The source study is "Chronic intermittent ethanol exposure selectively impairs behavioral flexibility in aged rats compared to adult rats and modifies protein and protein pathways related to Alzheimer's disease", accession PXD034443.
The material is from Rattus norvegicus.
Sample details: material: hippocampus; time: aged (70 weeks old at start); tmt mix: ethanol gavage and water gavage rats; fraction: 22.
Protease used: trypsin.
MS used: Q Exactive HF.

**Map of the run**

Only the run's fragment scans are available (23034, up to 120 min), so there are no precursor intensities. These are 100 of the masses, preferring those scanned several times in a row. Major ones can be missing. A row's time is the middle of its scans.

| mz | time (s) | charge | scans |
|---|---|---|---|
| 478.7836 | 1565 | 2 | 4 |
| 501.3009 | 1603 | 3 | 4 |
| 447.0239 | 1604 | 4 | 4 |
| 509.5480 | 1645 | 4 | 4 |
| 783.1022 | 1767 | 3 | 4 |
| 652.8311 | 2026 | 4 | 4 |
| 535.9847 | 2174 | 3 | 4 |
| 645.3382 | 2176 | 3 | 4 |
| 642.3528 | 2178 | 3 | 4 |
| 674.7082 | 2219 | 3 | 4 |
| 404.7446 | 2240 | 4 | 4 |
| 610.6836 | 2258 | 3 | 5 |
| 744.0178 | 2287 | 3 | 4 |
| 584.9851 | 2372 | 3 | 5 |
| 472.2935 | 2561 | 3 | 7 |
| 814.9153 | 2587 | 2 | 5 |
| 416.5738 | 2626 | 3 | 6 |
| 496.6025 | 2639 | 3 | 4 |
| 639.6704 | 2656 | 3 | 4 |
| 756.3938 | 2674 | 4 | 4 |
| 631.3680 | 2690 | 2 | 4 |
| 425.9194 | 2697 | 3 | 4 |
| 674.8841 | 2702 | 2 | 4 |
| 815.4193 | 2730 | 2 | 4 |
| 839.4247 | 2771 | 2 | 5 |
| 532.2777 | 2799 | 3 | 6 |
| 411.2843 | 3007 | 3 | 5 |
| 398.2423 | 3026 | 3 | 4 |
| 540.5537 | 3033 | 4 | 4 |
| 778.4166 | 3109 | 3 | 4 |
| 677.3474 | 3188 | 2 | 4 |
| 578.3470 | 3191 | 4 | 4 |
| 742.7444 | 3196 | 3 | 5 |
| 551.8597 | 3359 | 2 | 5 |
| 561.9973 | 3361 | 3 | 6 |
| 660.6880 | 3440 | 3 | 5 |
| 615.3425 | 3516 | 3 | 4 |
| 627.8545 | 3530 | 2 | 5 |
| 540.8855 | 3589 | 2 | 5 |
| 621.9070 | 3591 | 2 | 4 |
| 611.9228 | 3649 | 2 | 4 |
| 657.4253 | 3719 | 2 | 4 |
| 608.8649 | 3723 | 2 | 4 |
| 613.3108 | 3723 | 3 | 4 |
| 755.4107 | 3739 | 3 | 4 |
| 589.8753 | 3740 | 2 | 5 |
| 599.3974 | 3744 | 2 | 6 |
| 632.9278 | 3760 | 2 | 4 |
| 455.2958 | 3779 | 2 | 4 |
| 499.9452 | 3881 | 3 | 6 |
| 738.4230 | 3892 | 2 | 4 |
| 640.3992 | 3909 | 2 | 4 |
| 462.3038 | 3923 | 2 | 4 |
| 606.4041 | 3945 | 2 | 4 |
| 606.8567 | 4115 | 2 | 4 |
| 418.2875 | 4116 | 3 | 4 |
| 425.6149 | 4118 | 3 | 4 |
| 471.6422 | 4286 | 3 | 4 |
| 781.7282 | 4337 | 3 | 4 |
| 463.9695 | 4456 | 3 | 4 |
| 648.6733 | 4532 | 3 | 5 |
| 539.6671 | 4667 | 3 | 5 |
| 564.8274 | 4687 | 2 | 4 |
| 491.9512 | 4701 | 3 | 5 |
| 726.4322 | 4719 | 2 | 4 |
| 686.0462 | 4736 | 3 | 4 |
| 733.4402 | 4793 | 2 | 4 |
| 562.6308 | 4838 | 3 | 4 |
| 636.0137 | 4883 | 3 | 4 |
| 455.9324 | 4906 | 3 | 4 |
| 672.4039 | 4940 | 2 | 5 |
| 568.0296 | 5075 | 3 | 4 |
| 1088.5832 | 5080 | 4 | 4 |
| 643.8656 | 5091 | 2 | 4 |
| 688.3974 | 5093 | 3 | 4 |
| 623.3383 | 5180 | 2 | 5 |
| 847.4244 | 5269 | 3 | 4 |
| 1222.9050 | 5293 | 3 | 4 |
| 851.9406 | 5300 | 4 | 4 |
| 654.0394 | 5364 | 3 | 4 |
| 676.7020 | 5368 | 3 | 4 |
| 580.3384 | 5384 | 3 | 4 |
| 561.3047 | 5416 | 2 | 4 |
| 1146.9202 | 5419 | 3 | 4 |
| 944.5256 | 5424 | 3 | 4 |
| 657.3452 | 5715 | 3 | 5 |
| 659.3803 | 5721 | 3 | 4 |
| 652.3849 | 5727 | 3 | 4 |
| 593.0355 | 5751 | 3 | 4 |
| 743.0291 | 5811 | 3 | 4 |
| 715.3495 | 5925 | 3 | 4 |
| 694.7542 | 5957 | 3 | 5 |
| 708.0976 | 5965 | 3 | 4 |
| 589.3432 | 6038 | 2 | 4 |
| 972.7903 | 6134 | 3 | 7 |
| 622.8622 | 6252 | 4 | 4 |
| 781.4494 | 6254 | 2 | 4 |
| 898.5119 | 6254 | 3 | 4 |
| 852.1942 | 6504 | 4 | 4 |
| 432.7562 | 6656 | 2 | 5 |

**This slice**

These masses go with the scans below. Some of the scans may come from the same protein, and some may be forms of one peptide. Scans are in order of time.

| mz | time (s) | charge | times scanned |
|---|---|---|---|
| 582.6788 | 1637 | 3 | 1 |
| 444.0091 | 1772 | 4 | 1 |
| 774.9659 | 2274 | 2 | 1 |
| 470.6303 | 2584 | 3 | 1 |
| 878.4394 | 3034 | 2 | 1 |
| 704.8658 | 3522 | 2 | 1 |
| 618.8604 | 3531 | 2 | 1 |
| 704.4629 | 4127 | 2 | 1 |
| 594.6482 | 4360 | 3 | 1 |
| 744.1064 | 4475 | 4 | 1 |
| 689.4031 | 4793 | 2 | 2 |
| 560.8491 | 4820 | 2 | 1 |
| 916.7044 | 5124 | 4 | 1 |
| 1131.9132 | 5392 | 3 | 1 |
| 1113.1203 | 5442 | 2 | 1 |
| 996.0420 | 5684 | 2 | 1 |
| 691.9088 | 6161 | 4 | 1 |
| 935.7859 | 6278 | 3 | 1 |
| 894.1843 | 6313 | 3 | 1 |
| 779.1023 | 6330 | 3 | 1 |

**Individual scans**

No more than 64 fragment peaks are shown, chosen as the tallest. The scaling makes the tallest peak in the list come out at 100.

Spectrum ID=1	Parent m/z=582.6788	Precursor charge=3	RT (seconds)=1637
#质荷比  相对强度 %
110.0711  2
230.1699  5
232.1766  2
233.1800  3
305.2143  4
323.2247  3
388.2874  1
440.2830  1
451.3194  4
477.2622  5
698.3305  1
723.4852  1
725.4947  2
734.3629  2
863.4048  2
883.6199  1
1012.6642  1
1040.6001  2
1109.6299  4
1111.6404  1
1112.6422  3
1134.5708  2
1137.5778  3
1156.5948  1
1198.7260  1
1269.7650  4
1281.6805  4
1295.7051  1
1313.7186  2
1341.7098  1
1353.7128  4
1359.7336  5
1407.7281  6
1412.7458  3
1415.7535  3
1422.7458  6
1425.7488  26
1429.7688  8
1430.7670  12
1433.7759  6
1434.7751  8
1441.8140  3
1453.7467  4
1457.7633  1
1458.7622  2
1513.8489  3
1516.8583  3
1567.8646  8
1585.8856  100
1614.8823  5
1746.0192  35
Peptide matches:
  [TMTpro]-GDAGEEK[TMTpro]K[TMTpro]	probable, 90%
Peaks accounted for: y(1) +K[TMTpro] 451.3194 | y(2) +K[TMTpro] 883.6199 | y(3) +E 1012.6642 | y(5) +GE 1198.7260 | y(6) +A 1269.7650 | b(2) +[TMTpro]-GD 477.2622 | b(5) +AGE 734.3629 | b(6) +E 863.4048 | b(7) +K[TMTpro] 1295.7051 | precursor 1746.0192 | intact tag 305.2143

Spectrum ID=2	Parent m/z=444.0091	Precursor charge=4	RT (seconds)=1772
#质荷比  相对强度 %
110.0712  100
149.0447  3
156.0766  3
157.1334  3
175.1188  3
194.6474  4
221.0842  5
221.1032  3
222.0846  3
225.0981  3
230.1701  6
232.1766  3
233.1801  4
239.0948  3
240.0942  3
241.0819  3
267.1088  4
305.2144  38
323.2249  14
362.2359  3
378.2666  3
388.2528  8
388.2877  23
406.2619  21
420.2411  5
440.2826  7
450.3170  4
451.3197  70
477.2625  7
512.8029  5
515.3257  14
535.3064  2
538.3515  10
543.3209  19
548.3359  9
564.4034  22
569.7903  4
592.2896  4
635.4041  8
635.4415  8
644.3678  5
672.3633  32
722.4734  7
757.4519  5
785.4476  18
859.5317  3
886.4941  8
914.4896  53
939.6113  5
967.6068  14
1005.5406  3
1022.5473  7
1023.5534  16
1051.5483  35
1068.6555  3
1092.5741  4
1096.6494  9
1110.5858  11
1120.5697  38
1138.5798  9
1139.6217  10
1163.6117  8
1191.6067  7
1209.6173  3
Peptide matches:
  [TMTpro]-THELEHSAIK[TMTpro]	secure, 99%
Peaks accounted for: y(1) +K[TMTpro] 451.3197 | y(2) +I 564.4034 | y(3) +A 635.4415 | y(4) +S 722.4734 | y(5) +H 859.5317 | b(1) +[TMTpro]-T 406.2619 | b(2) +H 543.3209 | b(3) +E 672.3633 | b(4) +L 785.4476 | b(5) +E 914.4896 | b(6) +H 1051.5483 | b(7) +S 1138.5798 | b(7)^2 569.7903 | b(8) +A 1209.6173 | b(7)-H2O 1120.5697 | b(8)-H2O 1191.6067 | a(1) 378.2666 | a(2) 515.3257 | a(3) 644.3678 | a(4) 757.4519 | a(5) 886.4941 | a(6) 1023.5534 | a(7) 1110.5858 | int. HS 225.0981 | int. HE 267.1088 | imm H 110.0712 | intact tag 305.2144

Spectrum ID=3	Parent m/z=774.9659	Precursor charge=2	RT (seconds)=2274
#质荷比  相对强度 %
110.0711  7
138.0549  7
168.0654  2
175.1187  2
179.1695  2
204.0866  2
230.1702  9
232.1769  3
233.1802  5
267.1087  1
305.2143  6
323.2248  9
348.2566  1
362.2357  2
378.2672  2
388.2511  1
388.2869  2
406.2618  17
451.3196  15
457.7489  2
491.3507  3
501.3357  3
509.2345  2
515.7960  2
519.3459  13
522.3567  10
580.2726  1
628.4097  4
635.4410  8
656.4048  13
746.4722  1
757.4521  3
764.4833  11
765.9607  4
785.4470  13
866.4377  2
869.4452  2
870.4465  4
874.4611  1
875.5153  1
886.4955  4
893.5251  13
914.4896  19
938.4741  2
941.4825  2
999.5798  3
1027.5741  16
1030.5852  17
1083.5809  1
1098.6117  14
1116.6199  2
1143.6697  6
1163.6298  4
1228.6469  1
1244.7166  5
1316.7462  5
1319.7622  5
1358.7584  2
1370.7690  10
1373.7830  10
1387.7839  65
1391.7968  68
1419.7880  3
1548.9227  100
Peptide matches:
  [TMTpro]-TIHEELAK[TMTpro]	secure, 99%
Peaks accounted for: y(1) +K[TMTpro] 451.3196 | y(2) +A 522.3567 | y(3) +L 635.4410 | y(4) +E 764.4833 | y(5) +E 893.5251 | y(6) +H 1030.5852 | y(6)^2 515.7960 | y(7) +I 1143.6697 | b(1) +[TMTpro]-T 406.2618 | b(2) +I 519.3459 | b(3) +H 656.4048 | b(4) +E 785.4470 | b(5) +E 914.4896 | b(5)^2 457.7489 | b(6) +L 1027.5741 | b(7) +A 1098.6117 | y(4)-H2O 746.4722 | y(5)-H2O 875.5153 | b(2)-H2O 501.3357 | a(1) 378.2672 | a(2) 491.3507 | a(3) 628.4097 | a(4) 757.4521 | a(5) 886.4955 | a(6) 999.5798 | precursor-H2O^2 765.9607 | precursor 1548.9227 | int. IHEE 509.2345 | imm H 110.0711 | intact tag 305.2143

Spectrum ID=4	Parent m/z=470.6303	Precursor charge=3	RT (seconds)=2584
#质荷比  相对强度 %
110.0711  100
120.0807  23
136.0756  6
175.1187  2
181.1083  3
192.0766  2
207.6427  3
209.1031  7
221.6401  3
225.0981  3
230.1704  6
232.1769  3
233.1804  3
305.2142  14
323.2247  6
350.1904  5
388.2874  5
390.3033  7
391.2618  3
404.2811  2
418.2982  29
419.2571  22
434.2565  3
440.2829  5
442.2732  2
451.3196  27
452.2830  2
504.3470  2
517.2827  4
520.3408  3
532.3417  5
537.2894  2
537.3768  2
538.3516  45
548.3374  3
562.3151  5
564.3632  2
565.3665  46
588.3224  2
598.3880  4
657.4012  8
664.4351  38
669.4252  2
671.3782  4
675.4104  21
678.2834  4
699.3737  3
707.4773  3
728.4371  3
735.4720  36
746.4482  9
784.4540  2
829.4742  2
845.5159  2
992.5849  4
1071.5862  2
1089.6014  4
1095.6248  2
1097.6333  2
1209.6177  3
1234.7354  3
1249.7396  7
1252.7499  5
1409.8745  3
Peptide matches:
  [TMTpro]-IFVAHSK[TMTpro]	secure, 99%
Peaks accounted for: y(1) +K[TMTpro] 451.3196 | y(2) +S 538.3516 | y(3) +H 675.4104 | y(4) +A 746.4482 | y(5) +V 845.5159 | y(6) +F 992.5849 | b(1) +[TMTpro]-I 418.2982 | b(2) +F 565.3665 | b(3) +V 664.4351 | b(4) +A 735.4720 | y(2)-H2O 520.3408 | y(3)-H2O 657.4012 | y(4)-H2O 728.4371 | a(1) 390.3033 | a(2) 537.3768 | a(4) 707.4773 | precursor 1409.8745 | int. AH-CO 181.1083 | int. AH 209.1031 | int. HS 225.0981 | imm H 110.0711 | imm F 120.0807 | intact tag 305.2142

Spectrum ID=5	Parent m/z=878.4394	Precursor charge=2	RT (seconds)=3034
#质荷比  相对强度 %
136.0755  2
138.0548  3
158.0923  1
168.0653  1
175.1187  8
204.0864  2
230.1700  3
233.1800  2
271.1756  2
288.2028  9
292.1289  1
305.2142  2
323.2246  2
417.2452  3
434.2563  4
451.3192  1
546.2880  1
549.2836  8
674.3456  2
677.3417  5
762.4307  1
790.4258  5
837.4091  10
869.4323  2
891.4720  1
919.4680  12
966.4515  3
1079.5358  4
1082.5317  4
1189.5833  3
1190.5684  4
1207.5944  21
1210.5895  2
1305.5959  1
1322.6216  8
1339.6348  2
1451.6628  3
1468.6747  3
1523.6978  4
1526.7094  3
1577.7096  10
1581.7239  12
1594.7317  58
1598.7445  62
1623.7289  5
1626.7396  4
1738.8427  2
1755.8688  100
Peptide matches:
  [TMTpro]-EDQLEYQEELR	secure, 99%
Peaks accounted for: y(1) +R 175.1187 | y(2) +L 288.2028 | y(3) +E 417.2452 | y(4) +E 546.2880 | y(5) +Q 674.3456 | y(6) +Y 837.4091 | y(7) +E 966.4515 | y(8) +L 1079.5358 | y(9) +Q 1207.5944 | y(10) +D 1322.6216 | b(1) +[TMTpro]-E 434.2563 | b(2) +D 549.2836 | b(3) +Q 677.3417 | b(4) +L 790.4258 | b(5) +E 919.4680 | b(6) +Y 1082.5317 | b(7) +Q 1210.5895 | b(8) +E 1339.6348 | b(9) +E 1468.6747 | y(1)-NH3 158.0923 | y(2)-NH3 271.1756 | y(9)-H2O 1189.5833 | y(9)-NH3 1190.5684 | y(10)-NH3 1305.5959 | a(4) 762.4307 | a(5) 891.4720 | precursor-H2O^2 869.4323 | precursor 1755.8688 | imm Y 136.0755 | intact tag 305.2142

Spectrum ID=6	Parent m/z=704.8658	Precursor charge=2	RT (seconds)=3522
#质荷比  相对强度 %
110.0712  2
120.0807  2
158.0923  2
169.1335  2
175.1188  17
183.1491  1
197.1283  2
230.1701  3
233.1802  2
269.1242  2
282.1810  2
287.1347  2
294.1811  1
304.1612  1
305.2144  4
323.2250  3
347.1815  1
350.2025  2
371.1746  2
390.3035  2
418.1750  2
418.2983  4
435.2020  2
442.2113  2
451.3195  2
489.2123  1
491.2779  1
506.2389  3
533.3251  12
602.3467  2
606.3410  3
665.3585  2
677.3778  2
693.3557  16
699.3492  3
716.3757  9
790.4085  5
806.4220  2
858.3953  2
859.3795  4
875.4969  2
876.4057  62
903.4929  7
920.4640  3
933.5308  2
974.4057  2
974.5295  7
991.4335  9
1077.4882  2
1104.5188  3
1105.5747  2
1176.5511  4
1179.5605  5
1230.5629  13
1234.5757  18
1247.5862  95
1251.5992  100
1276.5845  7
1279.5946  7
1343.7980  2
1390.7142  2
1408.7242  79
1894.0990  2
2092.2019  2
Peptide matches:
  [TMTpro]-LDC[Carbamidomethyl]PLAMER	secure, 99%
Peaks accounted for: y(1) +R 175.1188 | y(2) +E 304.1612 | y(3) +M 435.2020 | y(4) +A 506.2389 | y(6) +PL 716.3757 | y(7) +C[Carbamidomethyl] 876.4057 | y(8) +D 991.4335 | b(1) +[TMTpro]-L 418.2983 | b(2) +D 533.3251 | b(3) +C[Carbamidomethyl] 693.3557 | b(4) +P 790.4085 | b(5) +L 903.4929 | b(6) +A 974.5295 | b(7) +M 1105.5747 | y(1)-NH3 158.0923 | y(2)-NH3 287.1347 | y(3)-NH3 418.1750 | y(4)-NH3 489.2123 | y(6)-NH3 699.3492 | y(7)-H2O 858.3953 | y(7)-NH3 859.3795 | y(8)-NH3 974.4057 | a(1) 390.3035 | a(3) 665.3585 | a(5) 875.4969 | precursor 1408.7242 | int. PLA 282.1810 | int. C[Carbamidomethyl]PL 371.1746 | int. C[Carbamidomethyl]PLA 442.2113 | intact tag 305.2144

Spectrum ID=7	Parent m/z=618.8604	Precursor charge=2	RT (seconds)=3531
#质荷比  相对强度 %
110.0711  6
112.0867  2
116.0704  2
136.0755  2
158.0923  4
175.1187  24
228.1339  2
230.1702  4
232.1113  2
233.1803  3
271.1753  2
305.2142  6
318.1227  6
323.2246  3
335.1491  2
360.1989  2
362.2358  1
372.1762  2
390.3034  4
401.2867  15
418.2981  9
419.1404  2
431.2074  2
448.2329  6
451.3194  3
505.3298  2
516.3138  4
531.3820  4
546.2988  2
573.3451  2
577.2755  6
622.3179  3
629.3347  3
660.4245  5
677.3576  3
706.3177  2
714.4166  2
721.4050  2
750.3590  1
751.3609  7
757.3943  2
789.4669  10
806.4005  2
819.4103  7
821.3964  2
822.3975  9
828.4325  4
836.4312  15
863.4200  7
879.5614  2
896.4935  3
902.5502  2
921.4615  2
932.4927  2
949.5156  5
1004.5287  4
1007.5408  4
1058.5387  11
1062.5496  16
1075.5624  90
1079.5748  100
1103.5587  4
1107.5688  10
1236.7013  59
Peptide matches:
  [TMTpro]-ISSEDLLR	probable, 90%
Peaks accounted for: y(1) +R 175.1187 | y(3) +LL 401.2867 | y(4) +D 516.3138 | b(1) +[TMTpro]-I 418.2981 | b(2) +S 505.3298 | b(4) +SE 721.4050 | b(5) +D 836.4312 | b(6) +L 949.5156 | y(1)-NH3 158.0923 | y(2)-NH3 271.1753 | a(1) 390.3034 | imm R-NH3 112.0867 | intact tag 305.2142

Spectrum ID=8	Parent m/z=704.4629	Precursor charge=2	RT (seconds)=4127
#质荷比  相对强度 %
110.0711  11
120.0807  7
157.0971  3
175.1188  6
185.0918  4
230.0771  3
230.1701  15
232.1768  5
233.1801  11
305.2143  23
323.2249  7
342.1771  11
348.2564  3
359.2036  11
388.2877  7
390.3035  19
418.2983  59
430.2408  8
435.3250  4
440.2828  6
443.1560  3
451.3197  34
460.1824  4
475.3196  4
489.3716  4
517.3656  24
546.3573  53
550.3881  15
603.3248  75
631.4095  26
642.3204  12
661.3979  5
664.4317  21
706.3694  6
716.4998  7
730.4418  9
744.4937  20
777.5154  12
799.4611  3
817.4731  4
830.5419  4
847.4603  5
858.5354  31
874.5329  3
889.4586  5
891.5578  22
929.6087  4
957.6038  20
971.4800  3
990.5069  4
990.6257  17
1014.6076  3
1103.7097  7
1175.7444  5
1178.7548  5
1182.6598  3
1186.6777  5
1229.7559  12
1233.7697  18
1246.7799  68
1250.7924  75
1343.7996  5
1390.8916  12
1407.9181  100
Peptide matches:
  [TMTpro]-LVNLNVK[TMTpro]	uncertain, 50%
  [TMTpro]-IVNLNVK[TMTpro]	uncertain, 50%
Peaks accounted for, taking the likeliest candidate: y(1) +K[TMTpro] 451.3197 | y(2) +V 550.3881 | y(3) +N 664.4317 | y(4) +L 777.5154 | y(5) +N 891.5578 | y(6) +V 990.6257 | b(1) +[TMTpro]-L 418.2983 | b(2) +V 517.3656 | b(3) +N 631.4095 | b(4) +L 744.4937 | b(5) +N 858.5354 | b(6) +V 957.6038 | y(5)-NH3 874.5329 | a(1) 390.3035 | a(2) 489.3716 | a(4) 716.4998 | a(5) 830.5419 | a(6) 929.6087 | precursor 1407.9181 | int. NLN 342.1771 | intact tag 305.2143
Probably mixed in: [TMTpro]-LQPSSSSETGLDPFPSR, charge 3, m/z 703.70; its peaks: y(1) 175.1188 | y(3) 359.2036 | b(2) 546.3573 | y(5) 603.3248 | b(4) 730.4418 | b(5) 817.4731

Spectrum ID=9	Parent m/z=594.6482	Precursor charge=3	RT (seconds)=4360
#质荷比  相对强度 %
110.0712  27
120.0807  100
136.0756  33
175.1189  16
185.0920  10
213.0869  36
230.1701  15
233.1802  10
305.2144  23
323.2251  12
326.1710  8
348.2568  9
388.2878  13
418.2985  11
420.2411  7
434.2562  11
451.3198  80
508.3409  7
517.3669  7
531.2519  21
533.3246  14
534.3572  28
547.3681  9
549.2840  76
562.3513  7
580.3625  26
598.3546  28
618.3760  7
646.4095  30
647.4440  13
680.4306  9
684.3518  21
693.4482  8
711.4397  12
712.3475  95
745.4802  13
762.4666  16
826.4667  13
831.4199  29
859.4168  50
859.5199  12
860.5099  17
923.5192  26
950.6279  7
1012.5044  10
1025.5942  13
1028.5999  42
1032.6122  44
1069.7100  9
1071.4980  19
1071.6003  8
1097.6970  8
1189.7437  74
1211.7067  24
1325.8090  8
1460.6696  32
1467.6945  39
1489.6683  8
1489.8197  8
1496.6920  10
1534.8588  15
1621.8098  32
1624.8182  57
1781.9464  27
Peptide matches:
  [TMTpro]-EDYFPDLM[Oxidation]K[TMTpro]	secure, 99%
Peaks accounted for: y(1) +K[TMTpro] 451.3198 | y(2) +M[Oxidation] 598.3546 | y(3) +L 711.4397 | y(4) +D 826.4667 | y(5) +P 923.5192 | b(1) +[TMTpro]-E 434.2562 | b(2) +D 549.2840 | b(3) +Y 712.3475 | b(4) +F 859.4168 | b(6) +PD 1071.4980 | y(2)-CH4SO 534.3572 | y(3)-CH4SO 647.4440 | y(4)-CH4SO 762.4666 | y(5)-CH4SO 859.5199 | a(3) 684.3518 | a(4) 831.4199 | int. PDL 326.1710 | imm F 120.0807 | imm Y 136.0756 | intact tag 305.2144

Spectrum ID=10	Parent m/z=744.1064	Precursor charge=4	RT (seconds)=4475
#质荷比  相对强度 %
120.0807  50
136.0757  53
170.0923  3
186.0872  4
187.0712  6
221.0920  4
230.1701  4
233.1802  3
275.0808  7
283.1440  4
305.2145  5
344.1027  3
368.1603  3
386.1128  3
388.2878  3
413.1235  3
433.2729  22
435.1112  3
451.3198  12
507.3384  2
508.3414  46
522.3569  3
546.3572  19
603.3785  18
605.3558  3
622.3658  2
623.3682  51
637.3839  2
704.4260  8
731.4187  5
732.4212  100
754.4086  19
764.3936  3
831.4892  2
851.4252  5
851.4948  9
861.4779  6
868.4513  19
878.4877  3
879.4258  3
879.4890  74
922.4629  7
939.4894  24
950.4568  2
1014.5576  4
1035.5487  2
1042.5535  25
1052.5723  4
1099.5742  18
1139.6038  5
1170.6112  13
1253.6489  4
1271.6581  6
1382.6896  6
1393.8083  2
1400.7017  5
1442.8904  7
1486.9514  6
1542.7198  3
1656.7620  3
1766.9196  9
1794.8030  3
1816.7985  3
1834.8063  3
Peptide matches:
  [TMTpro]-QIGEFYGATEC[Carbamidomethyl]NC[Carbamidomethyl]SIANMDGK[TMTpro]	secure, 99%
Peaks accounted for: y(1) +K[TMTpro] 451.3198 | y(2) +G 508.3414 | y(3) +D 623.3682 | y(4) +M 754.4086 | y(5) +N 868.4513 | y(6) +A 939.4894 | y(7) +I 1052.5723 | y(8) +S 1139.6038 | b(1) +[TMTpro]-Q 433.2729 | b(2) +I 546.3572 | b(3) +G 603.3785 | b(4) +E 732.4212 | b(5) +F 879.4890 | b(6) +Y 1042.5535 | b(7) +G 1099.5742 | b(8) +A 1170.6112 | b(9) +T 1271.6581 | b(10) +E 1400.7017 | b(13) +C[Carbamidomethyl]NC[Carbamidomethyl] 1834.8063 | y(3)-H2O 605.3558 | y(5)-NH3 851.4252 | y(6)-NH3 922.4629 | y(7)-NH3 1035.5487 | b(5)-H2O 861.4779 | b(9)-H2O 1253.6489 | b(10)-H2O 1382.6896 | b(11)-H2O 1542.7198 | b(12)-H2O 1656.7620 | b(13)-H2O 1816.7985 | a(4) 704.4260 | a(5) 851.4948 | a(6) 1014.5576 | int. AN 186.0872 | int. GE 187.0712 | int. YG 221.0920 | int. C[Carbamidomethyl]N 275.0808 | int. FYG 368.1603 | int. C[Carbamidomethyl]NC[Carbamidomethyl] 435.1112 | imm F 120.0807 | imm Y 136.0757 | intact tag 305.2145

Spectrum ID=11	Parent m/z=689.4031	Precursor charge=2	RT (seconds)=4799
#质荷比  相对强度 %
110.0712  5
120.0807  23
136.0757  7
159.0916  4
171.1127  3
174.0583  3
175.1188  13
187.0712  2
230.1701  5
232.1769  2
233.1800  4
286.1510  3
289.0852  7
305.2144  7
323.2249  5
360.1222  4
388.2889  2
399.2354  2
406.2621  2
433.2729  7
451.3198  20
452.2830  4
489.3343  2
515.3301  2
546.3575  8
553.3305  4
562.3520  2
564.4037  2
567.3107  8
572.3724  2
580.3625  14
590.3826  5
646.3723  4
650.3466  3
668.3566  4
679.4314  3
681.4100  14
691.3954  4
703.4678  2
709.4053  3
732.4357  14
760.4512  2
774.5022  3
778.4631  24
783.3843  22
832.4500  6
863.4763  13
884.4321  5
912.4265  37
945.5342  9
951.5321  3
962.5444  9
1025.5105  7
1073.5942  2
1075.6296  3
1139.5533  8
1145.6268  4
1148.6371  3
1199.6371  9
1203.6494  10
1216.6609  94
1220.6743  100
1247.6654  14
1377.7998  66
Peptide matches:
  [TMTpro]-QLWMVLQR	probable, 90%
Peaks accounted for: y(1) +R 175.1188 | y(4) +VLQ 515.3301 | y(5) +M 646.3723 | y(6) +W 832.4500 | y(7) +L 945.5342 | b(1) +[TMTpro]-Q 433.2729 | b(2) +L 546.3575 | b(3) +W 732.4357 | b(4) +M 863.4763 | b(5) +V 962.5444 | b(6) +L 1075.6296 | y(2)-NH3 286.1510 | y(3)-NH3 399.2354 | precursor 1377.7998 | imm W 159.0916 | intact tag 305.2144
Probably mixed in: [TMTpro]-FDTDELNFPTEK[TMTpro], charge 3, m/z 688.70; its peaks: y(1) 451.3198 | b(2) 567.3107 | y(2) 580.3625 | b(3) 668.3566 | y(3) 681.4100 | y(4) 778.4631 | b(4) 783.3843 | b(5) 912.4265 | b(6) 1025.5105 | b(7) 1139.5533

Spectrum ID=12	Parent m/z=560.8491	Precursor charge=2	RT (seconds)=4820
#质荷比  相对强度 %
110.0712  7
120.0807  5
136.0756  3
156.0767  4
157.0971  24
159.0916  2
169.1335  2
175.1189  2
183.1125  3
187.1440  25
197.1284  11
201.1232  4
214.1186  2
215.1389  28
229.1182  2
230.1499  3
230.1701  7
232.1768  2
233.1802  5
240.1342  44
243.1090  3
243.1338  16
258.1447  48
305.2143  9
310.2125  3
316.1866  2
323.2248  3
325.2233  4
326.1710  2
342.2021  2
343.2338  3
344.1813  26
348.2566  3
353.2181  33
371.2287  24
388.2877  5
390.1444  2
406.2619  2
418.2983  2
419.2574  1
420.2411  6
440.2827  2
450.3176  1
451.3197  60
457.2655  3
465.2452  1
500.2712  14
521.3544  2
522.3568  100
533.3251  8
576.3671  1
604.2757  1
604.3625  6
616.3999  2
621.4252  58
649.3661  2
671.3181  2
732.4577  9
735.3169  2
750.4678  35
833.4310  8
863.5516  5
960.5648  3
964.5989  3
Peptide matches: not identified

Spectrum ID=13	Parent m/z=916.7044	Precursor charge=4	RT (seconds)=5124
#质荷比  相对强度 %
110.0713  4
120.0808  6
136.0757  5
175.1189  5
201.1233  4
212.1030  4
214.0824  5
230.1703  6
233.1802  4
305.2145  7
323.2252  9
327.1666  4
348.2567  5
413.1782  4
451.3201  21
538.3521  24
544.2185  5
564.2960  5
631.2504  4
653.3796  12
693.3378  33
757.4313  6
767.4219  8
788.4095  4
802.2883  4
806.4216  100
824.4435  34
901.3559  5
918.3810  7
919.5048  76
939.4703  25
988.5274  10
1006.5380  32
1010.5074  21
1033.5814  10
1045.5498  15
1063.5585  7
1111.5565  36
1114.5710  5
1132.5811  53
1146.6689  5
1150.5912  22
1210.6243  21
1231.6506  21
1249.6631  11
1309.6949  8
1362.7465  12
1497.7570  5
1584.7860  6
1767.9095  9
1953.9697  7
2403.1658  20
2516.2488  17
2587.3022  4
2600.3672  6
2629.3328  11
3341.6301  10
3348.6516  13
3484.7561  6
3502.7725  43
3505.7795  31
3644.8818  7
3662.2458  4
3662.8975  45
Peptide matches:
  [TMTpro]-GSDELLSGSVLSSPNSNMSGMVVTAN[Deamidated]GNDSK[TMTpro]	secure, 99%
Peaks accounted for: y(1) +K[TMTpro] 451.3201 | y(2) +S 538.3521 | y(3) +D 653.3796 | y(4) +N 767.4219 | y(5) +G 824.4435 | y(6) +N[Deamidated] 939.4703 | y(7) +A 1010.5074 | y(8) +T 1111.5565 | y(9) +V 1210.6243 | y(10) +V 1309.6949 | y(12) +GM 1497.7570 | y(13) +S 1584.7860 | b(3) +[TMTpro]-GSD 564.2960 | b(4) +E 693.3378 | b(5) +L 806.4216 | b(6) +L 919.5048 | b(7) +S 1006.5380 | b(8) +G 1063.5585 | b(9) +S 1150.5912 | b(10) +V 1249.6631 | b(11) +L 1362.7465 | b(5)-H2O 788.4095 | b(7)-H2O 988.5274 | b(8)-H2O 1045.5498 | b(9)-H2O 1132.5811 | b(10)-H2O 1231.6506 | int. LS 201.1233 | int. PN 212.1030 | int. PNSN 413.1782 | int. PNSNM 544.2185 | int. PNSNMS 631.2504 | intact tag 305.2145

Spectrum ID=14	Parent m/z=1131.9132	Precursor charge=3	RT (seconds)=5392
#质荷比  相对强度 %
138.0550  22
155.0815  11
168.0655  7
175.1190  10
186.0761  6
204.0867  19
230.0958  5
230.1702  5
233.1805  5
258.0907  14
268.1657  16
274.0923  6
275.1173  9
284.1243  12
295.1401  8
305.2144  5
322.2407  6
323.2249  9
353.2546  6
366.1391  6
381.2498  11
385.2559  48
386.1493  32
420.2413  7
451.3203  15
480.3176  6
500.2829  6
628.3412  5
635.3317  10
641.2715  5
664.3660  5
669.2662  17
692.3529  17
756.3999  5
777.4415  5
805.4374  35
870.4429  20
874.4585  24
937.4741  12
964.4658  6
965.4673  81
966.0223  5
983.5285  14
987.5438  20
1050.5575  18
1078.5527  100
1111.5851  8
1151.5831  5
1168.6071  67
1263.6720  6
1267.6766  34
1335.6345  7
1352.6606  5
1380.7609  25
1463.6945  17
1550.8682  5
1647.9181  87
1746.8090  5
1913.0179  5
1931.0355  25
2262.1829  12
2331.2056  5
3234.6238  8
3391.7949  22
Peptide matches:
  [TMTpro]-DSQGLC[Carbamidomethyl]IPC[Carbamidomethyl]QPGEPGLLVGQINQQDPLR	secure, 99%
Peaks accounted for: y(1) +R 175.1190 | y(3) +PL 385.2559 | y(4) +D 500.2829 | y(5) +Q 628.3412 | y(6) +Q 756.3999 | y(7) +N 870.4429 | y(8) +I 983.5285 | y(9) +Q 1111.5851 | y(10) +G 1168.6071 | y(11) +V 1267.6766 | y(12) +L 1380.7609 | y(14) +GL 1550.8682 | y(15) +P 1647.9181 | y(18) +PGE 1931.0355 | y(18)^2 966.0223 | b(1) +[TMTpro]-D 420.2413 | b(3) +SQ 635.3317 | b(4) +G 692.3529 | b(5) +L 805.4374 | b(6) +C[Carbamidomethyl] 965.4673 | b(7) +I 1078.5527 | b(9) +PC[Carbamidomethyl] 1335.6345 | b(10) +Q 1463.6945 | b(13) +PGE 1746.8090 | y(10)-NH3 1151.5831 | y(18)-H2O 1913.0179 | a(5) 777.4415 | a(6) 937.4741 | a(7) 1050.5575 | int. PG 155.0815 | int. PC[Carbamidomethyl]-CO 230.0958 | int. PC[Carbamidomethyl] 258.0907 | int. PGL 268.1657 | int. PGE 284.1243 | int. PGLL 381.2498 | int. PC[Carbamidomethyl]Q 386.1493 | int. PGLLV 480.3176 | int. PC[Carbamidomethyl]QPGE 669.2662 | intact tag 305.2144

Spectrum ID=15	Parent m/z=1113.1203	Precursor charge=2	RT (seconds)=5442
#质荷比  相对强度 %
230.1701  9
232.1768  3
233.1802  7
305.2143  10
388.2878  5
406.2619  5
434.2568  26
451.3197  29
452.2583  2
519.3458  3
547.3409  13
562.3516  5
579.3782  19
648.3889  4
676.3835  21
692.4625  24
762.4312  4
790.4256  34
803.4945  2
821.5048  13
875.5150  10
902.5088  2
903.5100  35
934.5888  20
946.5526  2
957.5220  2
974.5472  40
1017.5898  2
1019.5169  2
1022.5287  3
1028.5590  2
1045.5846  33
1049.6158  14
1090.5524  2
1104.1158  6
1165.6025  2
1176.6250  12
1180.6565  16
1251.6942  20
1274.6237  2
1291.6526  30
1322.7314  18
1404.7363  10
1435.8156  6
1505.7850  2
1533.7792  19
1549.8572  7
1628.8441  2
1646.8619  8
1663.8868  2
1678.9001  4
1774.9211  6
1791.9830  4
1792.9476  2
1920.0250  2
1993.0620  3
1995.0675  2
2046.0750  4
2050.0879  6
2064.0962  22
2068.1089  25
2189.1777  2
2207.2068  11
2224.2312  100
Peptide matches:
  [TMTpro]-ELENLAAMDLELQK[TMTpro]	secure, 99%
Peaks accounted for: y(1) +K[TMTpro] 451.3197 | y(2) +Q 579.3782 | y(3) +L 692.4625 | y(4) +E 821.5048 | y(5) +L 934.5888 | y(6) +D 1049.6158 | y(7) +M 1180.6565 | y(8) +A 1251.6942 | y(9) +A 1322.7314 | y(10) +L 1435.8156 | y(11) +N 1549.8572 | y(12) +E 1678.9001 | y(13) +L 1791.9830 | b(1) +[TMTpro]-E 434.2568 | b(2) +L 547.3409 | b(3) +E 676.3835 | b(4) +N 790.4256 | b(5) +L 903.5100 | b(6) +A 974.5472 | b(7) +A 1045.5846 | b(8) +M 1176.6250 | b(9) +D 1291.6526 | b(10) +L 1404.7363 | b(11) +E 1533.7792 | b(12) +L 1646.8619 | b(13) +Q 1774.9211 | y(2)-NH3 562.3516 | y(4)-H2O 803.4945 | b(6)-NH3 957.5220 | b(7)-NH3 1028.5590 | b(9)-NH3 1274.6237 | b(12)-H2O 1628.8441 | a(1) 406.2619 | a(2) 519.3458 | a(3) 648.3889 | a(4) 762.4312 | a(5) 875.5150 | a(6) 946.5526 | a(7) 1017.5898 | a(11) 1505.7850 | precursor-H2O^2 1104.1158 | intact tag 305.2143

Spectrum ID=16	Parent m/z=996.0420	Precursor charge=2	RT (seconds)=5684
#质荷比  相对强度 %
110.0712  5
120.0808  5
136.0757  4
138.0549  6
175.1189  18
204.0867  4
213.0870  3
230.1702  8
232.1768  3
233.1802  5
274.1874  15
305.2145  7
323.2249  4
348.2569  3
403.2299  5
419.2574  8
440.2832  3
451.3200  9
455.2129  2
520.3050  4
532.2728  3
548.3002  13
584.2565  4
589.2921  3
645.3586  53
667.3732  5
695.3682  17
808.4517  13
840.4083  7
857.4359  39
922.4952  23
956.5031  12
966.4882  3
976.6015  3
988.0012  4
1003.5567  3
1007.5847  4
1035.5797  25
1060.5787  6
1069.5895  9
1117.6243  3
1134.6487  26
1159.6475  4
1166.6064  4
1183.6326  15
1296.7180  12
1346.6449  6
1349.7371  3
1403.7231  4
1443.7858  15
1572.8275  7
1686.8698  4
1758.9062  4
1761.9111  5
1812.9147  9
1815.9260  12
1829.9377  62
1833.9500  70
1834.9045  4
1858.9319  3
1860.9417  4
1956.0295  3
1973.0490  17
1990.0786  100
Peptide matches:
  [TMTpro]-NEFLNLVPDIEEVR	secure, 99%
Peaks accounted for: y(1) +R 175.1189 | y(2) +V 274.1874 | y(3) +E 403.2299 | y(4) +E 532.2728 | y(5) +I 645.3586 | y(7) +PD 857.4359 | y(8) +V 956.5031 | y(9) +L 1069.5895 | y(10) +N 1183.6326 | y(11) +L 1296.7180 | y(12) +F 1443.7858 | y(13) +E 1572.8275 | b(1) +[TMTpro]-N 419.2574 | b(2) +E 548.3002 | b(3) +F 695.3682 | b(4) +L 808.4517 | b(5) +N 922.4952 | b(6) +L 1035.5797 | b(7) +V 1134.6487 | y(7)-NH3 840.4083 | y(10)-NH3 1166.6064 | b(7)-NH3 1117.6243 | a(2) 520.3050 | a(3) 667.3732 | a(6) 1007.5847 | int. PD 213.0870 | int. LNLV 440.2832 | int. PDIE 455.2129 | int. PDIEE 584.2565 | imm F 120.0808 | intact tag 305.2145

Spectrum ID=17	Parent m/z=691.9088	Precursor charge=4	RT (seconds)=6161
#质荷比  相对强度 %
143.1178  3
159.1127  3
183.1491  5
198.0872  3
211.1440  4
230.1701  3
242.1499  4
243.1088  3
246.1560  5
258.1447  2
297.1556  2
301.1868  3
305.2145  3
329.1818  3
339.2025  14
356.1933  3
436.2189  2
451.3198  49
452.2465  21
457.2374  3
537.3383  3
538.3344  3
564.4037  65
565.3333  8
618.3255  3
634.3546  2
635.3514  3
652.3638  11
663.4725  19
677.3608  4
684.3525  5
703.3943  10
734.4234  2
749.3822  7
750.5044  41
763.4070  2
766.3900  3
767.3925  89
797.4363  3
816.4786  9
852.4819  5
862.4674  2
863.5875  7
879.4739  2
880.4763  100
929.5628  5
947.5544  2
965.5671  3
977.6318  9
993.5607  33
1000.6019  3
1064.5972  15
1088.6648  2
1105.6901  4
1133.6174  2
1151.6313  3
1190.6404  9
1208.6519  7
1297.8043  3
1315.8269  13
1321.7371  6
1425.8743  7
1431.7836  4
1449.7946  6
Peptide matches:
  [TMTpro]-M[Oxidation]ISDLIASGIQPLQNLSVLK[TMTpro]	secure, 99%
Peaks accounted for: y(1) +K[TMTpro] 451.3198 | y(2) +L 564.4037 | y(3) +V 663.4725 | y(4) +S 750.5044 | y(5) +L 863.5875 | y(6) +N 977.6318 | y(7) +Q 1105.6901 | y(9) +PL 1315.8269 | b(1) +[TMTpro]-M[Oxidation] 452.2465 | b(2) +I 565.3333 | b(3) +S 652.3638 | b(4) +D 767.3925 | b(5) +L 880.4763 | b(6) +I 993.5607 | b(7) +A 1064.5972 | b(8) +S 1151.6313 | b(9) +G 1208.6519 | b(10) +I 1321.7371 | b(11) +Q 1449.7946 | y(7)-NH3 1088.6648 | y(9)-H2O 1297.8043 | y(10)-H2O 1425.8743 | b(3)-H2O 634.3546 | b(4)-CH4SO 703.3943 | b(4)-H2O 749.3822 | b(5)-CH4SO 816.4786 | b(5)-H2O 862.4674 | b(6)-CH4SO 929.5628 | b(7)-CH4SO 1000.6019 | b(8)-H2O 1133.6174 | b(9)-H2O 1190.6404 | b(11)-H2O 1431.7836 | a(2) 537.3383 | a(5) 852.4819 | a(6) 965.5671 | int. PL-CO 183.1491 | int. PL 211.1440 | int. IQ 242.1499 | int. QN 243.1088 | int. SGI 258.1447 | int. IASG 329.1818 | int. IQP 339.2025 | int. LQN 356.1933 | intact tag 305.2145

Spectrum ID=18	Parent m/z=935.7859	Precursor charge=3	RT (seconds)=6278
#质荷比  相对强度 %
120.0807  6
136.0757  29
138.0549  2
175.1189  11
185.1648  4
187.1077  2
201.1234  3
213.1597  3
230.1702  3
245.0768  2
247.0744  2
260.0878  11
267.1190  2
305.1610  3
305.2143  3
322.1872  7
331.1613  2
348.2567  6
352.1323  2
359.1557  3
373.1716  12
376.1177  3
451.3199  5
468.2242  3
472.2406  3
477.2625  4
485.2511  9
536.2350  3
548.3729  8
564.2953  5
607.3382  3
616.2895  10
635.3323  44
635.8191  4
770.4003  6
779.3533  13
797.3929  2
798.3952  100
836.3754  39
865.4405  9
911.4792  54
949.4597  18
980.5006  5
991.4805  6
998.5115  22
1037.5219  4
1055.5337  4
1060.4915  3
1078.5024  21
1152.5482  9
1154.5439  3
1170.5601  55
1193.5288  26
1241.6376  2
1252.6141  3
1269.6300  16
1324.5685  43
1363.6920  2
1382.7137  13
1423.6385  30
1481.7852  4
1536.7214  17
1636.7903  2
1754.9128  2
Peptide matches:
  [TMTpro]-GDSAYLSGDVLVMDELGYMYFR	secure, 99%
Peaks accounted for: y(1) +R 175.1189 | y(2) +F 322.1872 | y(3) +Y 485.2511 | y(4) +M 616.2895 | y(5) +Y 779.3533 | y(6) +G 836.3754 | y(7) +L 949.4597 | y(8) +E 1078.5024 | y(9) +D 1193.5288 | y(10) +M 1324.5685 | y(11) +V 1423.6385 | y(12) +L 1536.7214 | b(2) +[TMTpro]-GD 477.2625 | b(3) +S 564.2953 | b(4) +A 635.3323 | b(5) +Y 798.3952 | b(6) +L 911.4792 | b(7) +S 998.5115 | b(8) +G 1055.5337 | b(9) +D 1170.5601 | b(10) +V 1269.6300 | b(11) +L 1382.7137 | b(12) +V 1481.7852 | y(2)-NH3 305.1610 | y(3)-NH3 468.2242 | y(8)-H2O 1060.4915 | b(7)-H2O 980.5006 | b(8)-H2O 1037.5219 | b(9)-H2O 1152.5482 | a(4) 607.3382 | a(5) 770.4003 | a(10) 1241.6376 | int. VL-CO 185.1648 | int. LS 201.1234 | int. VL 213.1597 | int. DE 245.0768 | int. MD 247.0744 | int. SGD 260.0878 | int. GYM 352.1323 | int. SGDV 359.1557 | int. LSGD 373.1716 | int. MDE 376.1177 | imm F 120.0807 | imm Y 136.0757 | intact tag 305.2143

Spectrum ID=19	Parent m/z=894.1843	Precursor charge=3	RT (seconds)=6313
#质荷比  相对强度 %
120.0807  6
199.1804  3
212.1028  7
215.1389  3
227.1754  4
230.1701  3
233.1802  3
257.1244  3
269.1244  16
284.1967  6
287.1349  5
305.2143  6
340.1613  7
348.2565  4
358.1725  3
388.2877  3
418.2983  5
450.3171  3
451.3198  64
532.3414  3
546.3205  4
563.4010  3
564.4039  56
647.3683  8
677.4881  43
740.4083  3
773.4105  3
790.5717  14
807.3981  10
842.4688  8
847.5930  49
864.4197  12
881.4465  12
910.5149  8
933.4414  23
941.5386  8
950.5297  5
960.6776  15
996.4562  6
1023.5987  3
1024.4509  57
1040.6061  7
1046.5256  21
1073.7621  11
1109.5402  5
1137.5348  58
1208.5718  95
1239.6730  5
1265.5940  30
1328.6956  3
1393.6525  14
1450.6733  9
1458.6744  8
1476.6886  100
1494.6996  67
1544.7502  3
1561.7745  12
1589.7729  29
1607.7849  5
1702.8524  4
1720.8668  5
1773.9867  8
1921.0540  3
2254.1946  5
Peptide matches:
  [TMTpro]-LNDC[Carbamidomethyl]GC[Carbamidomethyl]LAGQTILLGILLK[TMTpro]	secure, 99%
Peaks accounted for: y(1) +K[TMTpro] 451.3198 | y(2) +L 564.4039 | y(3) +L 677.4881 | y(4) +I 790.5717 | y(5) +G 847.5930 | y(6) +L 960.6776 | y(7) +L 1073.7621 | b(1) +[TMTpro]-L 418.2983 | b(2) +N 532.3414 | b(3) +D 647.3683 | b(4) +C[Carbamidomethyl] 807.3981 | b(5) +G 864.4197 | b(6) +C[Carbamidomethyl] 1024.4509 | b(7) +L 1137.5348 | b(8) +A 1208.5718 | b(9) +G 1265.5940 | b(10) +Q 1393.6525 | b(11) +T 1494.6996 | b(12) +I 1607.7849 | b(13) +L 1720.8668 | b(11)-H2O 1476.6886 | b(12)-H2O 1589.7729 | b(13)-H2O 1702.8524 | a(6) 996.4562 | a(7) 1109.5402 | int. IL-CO 199.1804 | int. TI 215.1389 | int. IL 227.1754 | int. AGQ 257.1244 | int. GQT-H2O 269.1244 | int. LLG 284.1967 | int. GQT 287.1349 | int. AGQT 358.1725 | intact tag 305.2143

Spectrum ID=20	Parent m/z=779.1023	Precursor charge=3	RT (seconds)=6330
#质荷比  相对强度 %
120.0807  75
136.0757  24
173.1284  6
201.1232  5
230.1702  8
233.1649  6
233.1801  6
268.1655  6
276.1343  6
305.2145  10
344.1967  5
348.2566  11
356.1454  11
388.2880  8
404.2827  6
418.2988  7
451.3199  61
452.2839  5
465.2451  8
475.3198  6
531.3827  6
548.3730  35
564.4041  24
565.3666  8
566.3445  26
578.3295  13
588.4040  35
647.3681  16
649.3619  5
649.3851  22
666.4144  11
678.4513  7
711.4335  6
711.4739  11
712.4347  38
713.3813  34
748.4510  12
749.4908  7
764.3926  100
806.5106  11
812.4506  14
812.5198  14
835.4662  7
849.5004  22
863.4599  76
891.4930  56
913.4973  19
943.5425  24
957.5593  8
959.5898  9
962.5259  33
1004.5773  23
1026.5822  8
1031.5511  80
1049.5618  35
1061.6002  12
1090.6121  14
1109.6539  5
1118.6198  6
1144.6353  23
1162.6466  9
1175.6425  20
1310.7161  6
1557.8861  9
Peptide matches:
  [TMTpro]-C[Carbamidomethyl]IADVVSLFITVM[Oxidation]DK[TMTpro]	secure, 99%
Peaks accounted for: y(1) +K[TMTpro] 451.3199 | y(2) +D 566.3445 | y(3) +M[Oxidation] 713.3813 | y(4) +V 812.4506 | y(5) +T 913.4973 | y(6) +I 1026.5822 | b(1) +[TMTpro]-C[Carbamidomethyl] 465.2451 | b(2) +I 578.3295 | b(3) +A 649.3619 | b(4) +D 764.3926 | b(5) +V 863.4599 | b(6) +V 962.5259 | b(7) +S 1049.5618 | b(8) +L 1162.6466 | y(3)-CH4SO 649.3851 | y(4)-CH4SO 748.4510 | y(5)-CH4SO 849.5004 | y(7)-CH4SO 1109.6539 | b(7)-H2O 1031.5511 | b(8)-H2O 1144.6353 | a(5) 835.4662 | int. SL-CO 173.1284 | int. SL 201.1232 | imm F 120.0807 | intact tag 305.2145

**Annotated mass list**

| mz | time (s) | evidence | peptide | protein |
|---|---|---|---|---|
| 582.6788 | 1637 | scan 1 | [TMTpro]-GDAGEEK[TMTpro]K[TMTpro] | Chgb |
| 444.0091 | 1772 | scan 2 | [TMTpro]-THELEHSAIK[TMTpro] | Phkb |
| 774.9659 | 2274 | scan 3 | [TMTpro]-TIHEELAK[TMTpro] | Dock10 |
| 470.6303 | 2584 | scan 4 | [TMTpro]-IFVAHSK[TMTpro] | Bcar1 |
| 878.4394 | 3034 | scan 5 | [TMTpro]-EDQLEYQEELR | Dock10 |
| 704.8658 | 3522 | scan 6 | [TMTpro]-LDC[Carbamidomethyl]PLAMER | Vps28 |
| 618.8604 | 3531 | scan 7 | [TMTpro]-ISSEDLLR | Dock10 |
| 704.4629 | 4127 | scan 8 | [TMTpro]-LVNLNVK[TMTpro] (I or L uncertain) | Ptbp2 |
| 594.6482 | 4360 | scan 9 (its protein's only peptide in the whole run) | [TMTpro]-EDYFPDLM[Oxidation]K[TMTpro] | Setd3 (rests on one peptide) |
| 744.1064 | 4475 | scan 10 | [TMTpro]-QIGEFYGATEC[Carbamidomethyl]NC[Carbamidomethyl]SIANMDGK[TMTpro] | Slc27a1 |
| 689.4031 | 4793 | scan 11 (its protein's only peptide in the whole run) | [TMTpro]-QLWMVLQR | Exoc3 (rests on one peptide) |
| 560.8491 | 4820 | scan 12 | unknown | - |
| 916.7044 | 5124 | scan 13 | [TMTpro]-GSDELLSGSVLSSPNSNMSGMVVTAN[Deamidated]GNDSK[TMTpro] | Ptbp2 |
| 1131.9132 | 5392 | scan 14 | [TMTpro]-DSQGLC[Carbamidomethyl]IPC[Carbamidomethyl]QPGEPGLLVGQINQQDPLR | Slc27a1 |
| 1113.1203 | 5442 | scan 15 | [TMTpro]-ELENLAAMDLELQK[TMTpro] | Chgb |
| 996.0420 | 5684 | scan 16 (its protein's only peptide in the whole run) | [TMTpro]-NEFLNLVPDIEEVR | 6-phosphogluconate dehydrogenase, decarboxylating (Q7TP11) (rests on one peptide) |
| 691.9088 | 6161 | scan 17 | [TMTpro]-M[Oxidation]ISDLIASGIQPLQNLSVLK[TMTpro] | Gstz1 |
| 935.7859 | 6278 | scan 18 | [TMTpro]-GDSAYLSGDVLVMDELGYMYFR | Slc27a1 |
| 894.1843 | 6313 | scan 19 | [TMTpro]-LNDC[Carbamidomethyl]GC[Carbamidomethyl]LAGQTILLGILLK[TMTpro] | Phkb |
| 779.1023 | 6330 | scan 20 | [TMTpro]-C[Carbamidomethyl]IADVVSLFITVM[Oxidation]DK[TMTpro] | Vps28 |

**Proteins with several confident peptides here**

- Scans 1 and 15: 2 peptides of Secretogranin-1 (Chgb, O35314). These scans cover residues 178-185 and 653-666 of its 675 residues.
- Scans 2 and 19: 2 peptides of Phosphorylase b kinase regulatory subunit (Phkb, Q5RKH5). These scans cover residues 111-120 and 731-749 of its 1100 residues.
- Scans 3, 5 and 7: 3 peptides of Dedicator of cytokinesis 10 (Dock10, A0ABK0KZN9). These scans cover residues 602-609, 975-982 and 2136-2146 of its 2209 residues.
- Scans 6 and 20: 2 peptides of Vacuolar protein sorting-associated protein 28 homolog (Vps28, B5DEN9). These scans cover residues 108-116 and 135-149 of its 228 residues.
- Scans 8 and 13: 2 peptides of Polypyrimidine tract-binding protein 2 (Ptbp2, Q66H20). These scans cover residues 15-45 and 257-263 of its 531 residues.
- Scans 10, 14 and 18: 3 peptides of Long-chain fatty acid transport protein 1 (Slc27a1, P97849). These scans cover residues 382-402, 434-461 and 484-505 of its 646 residues.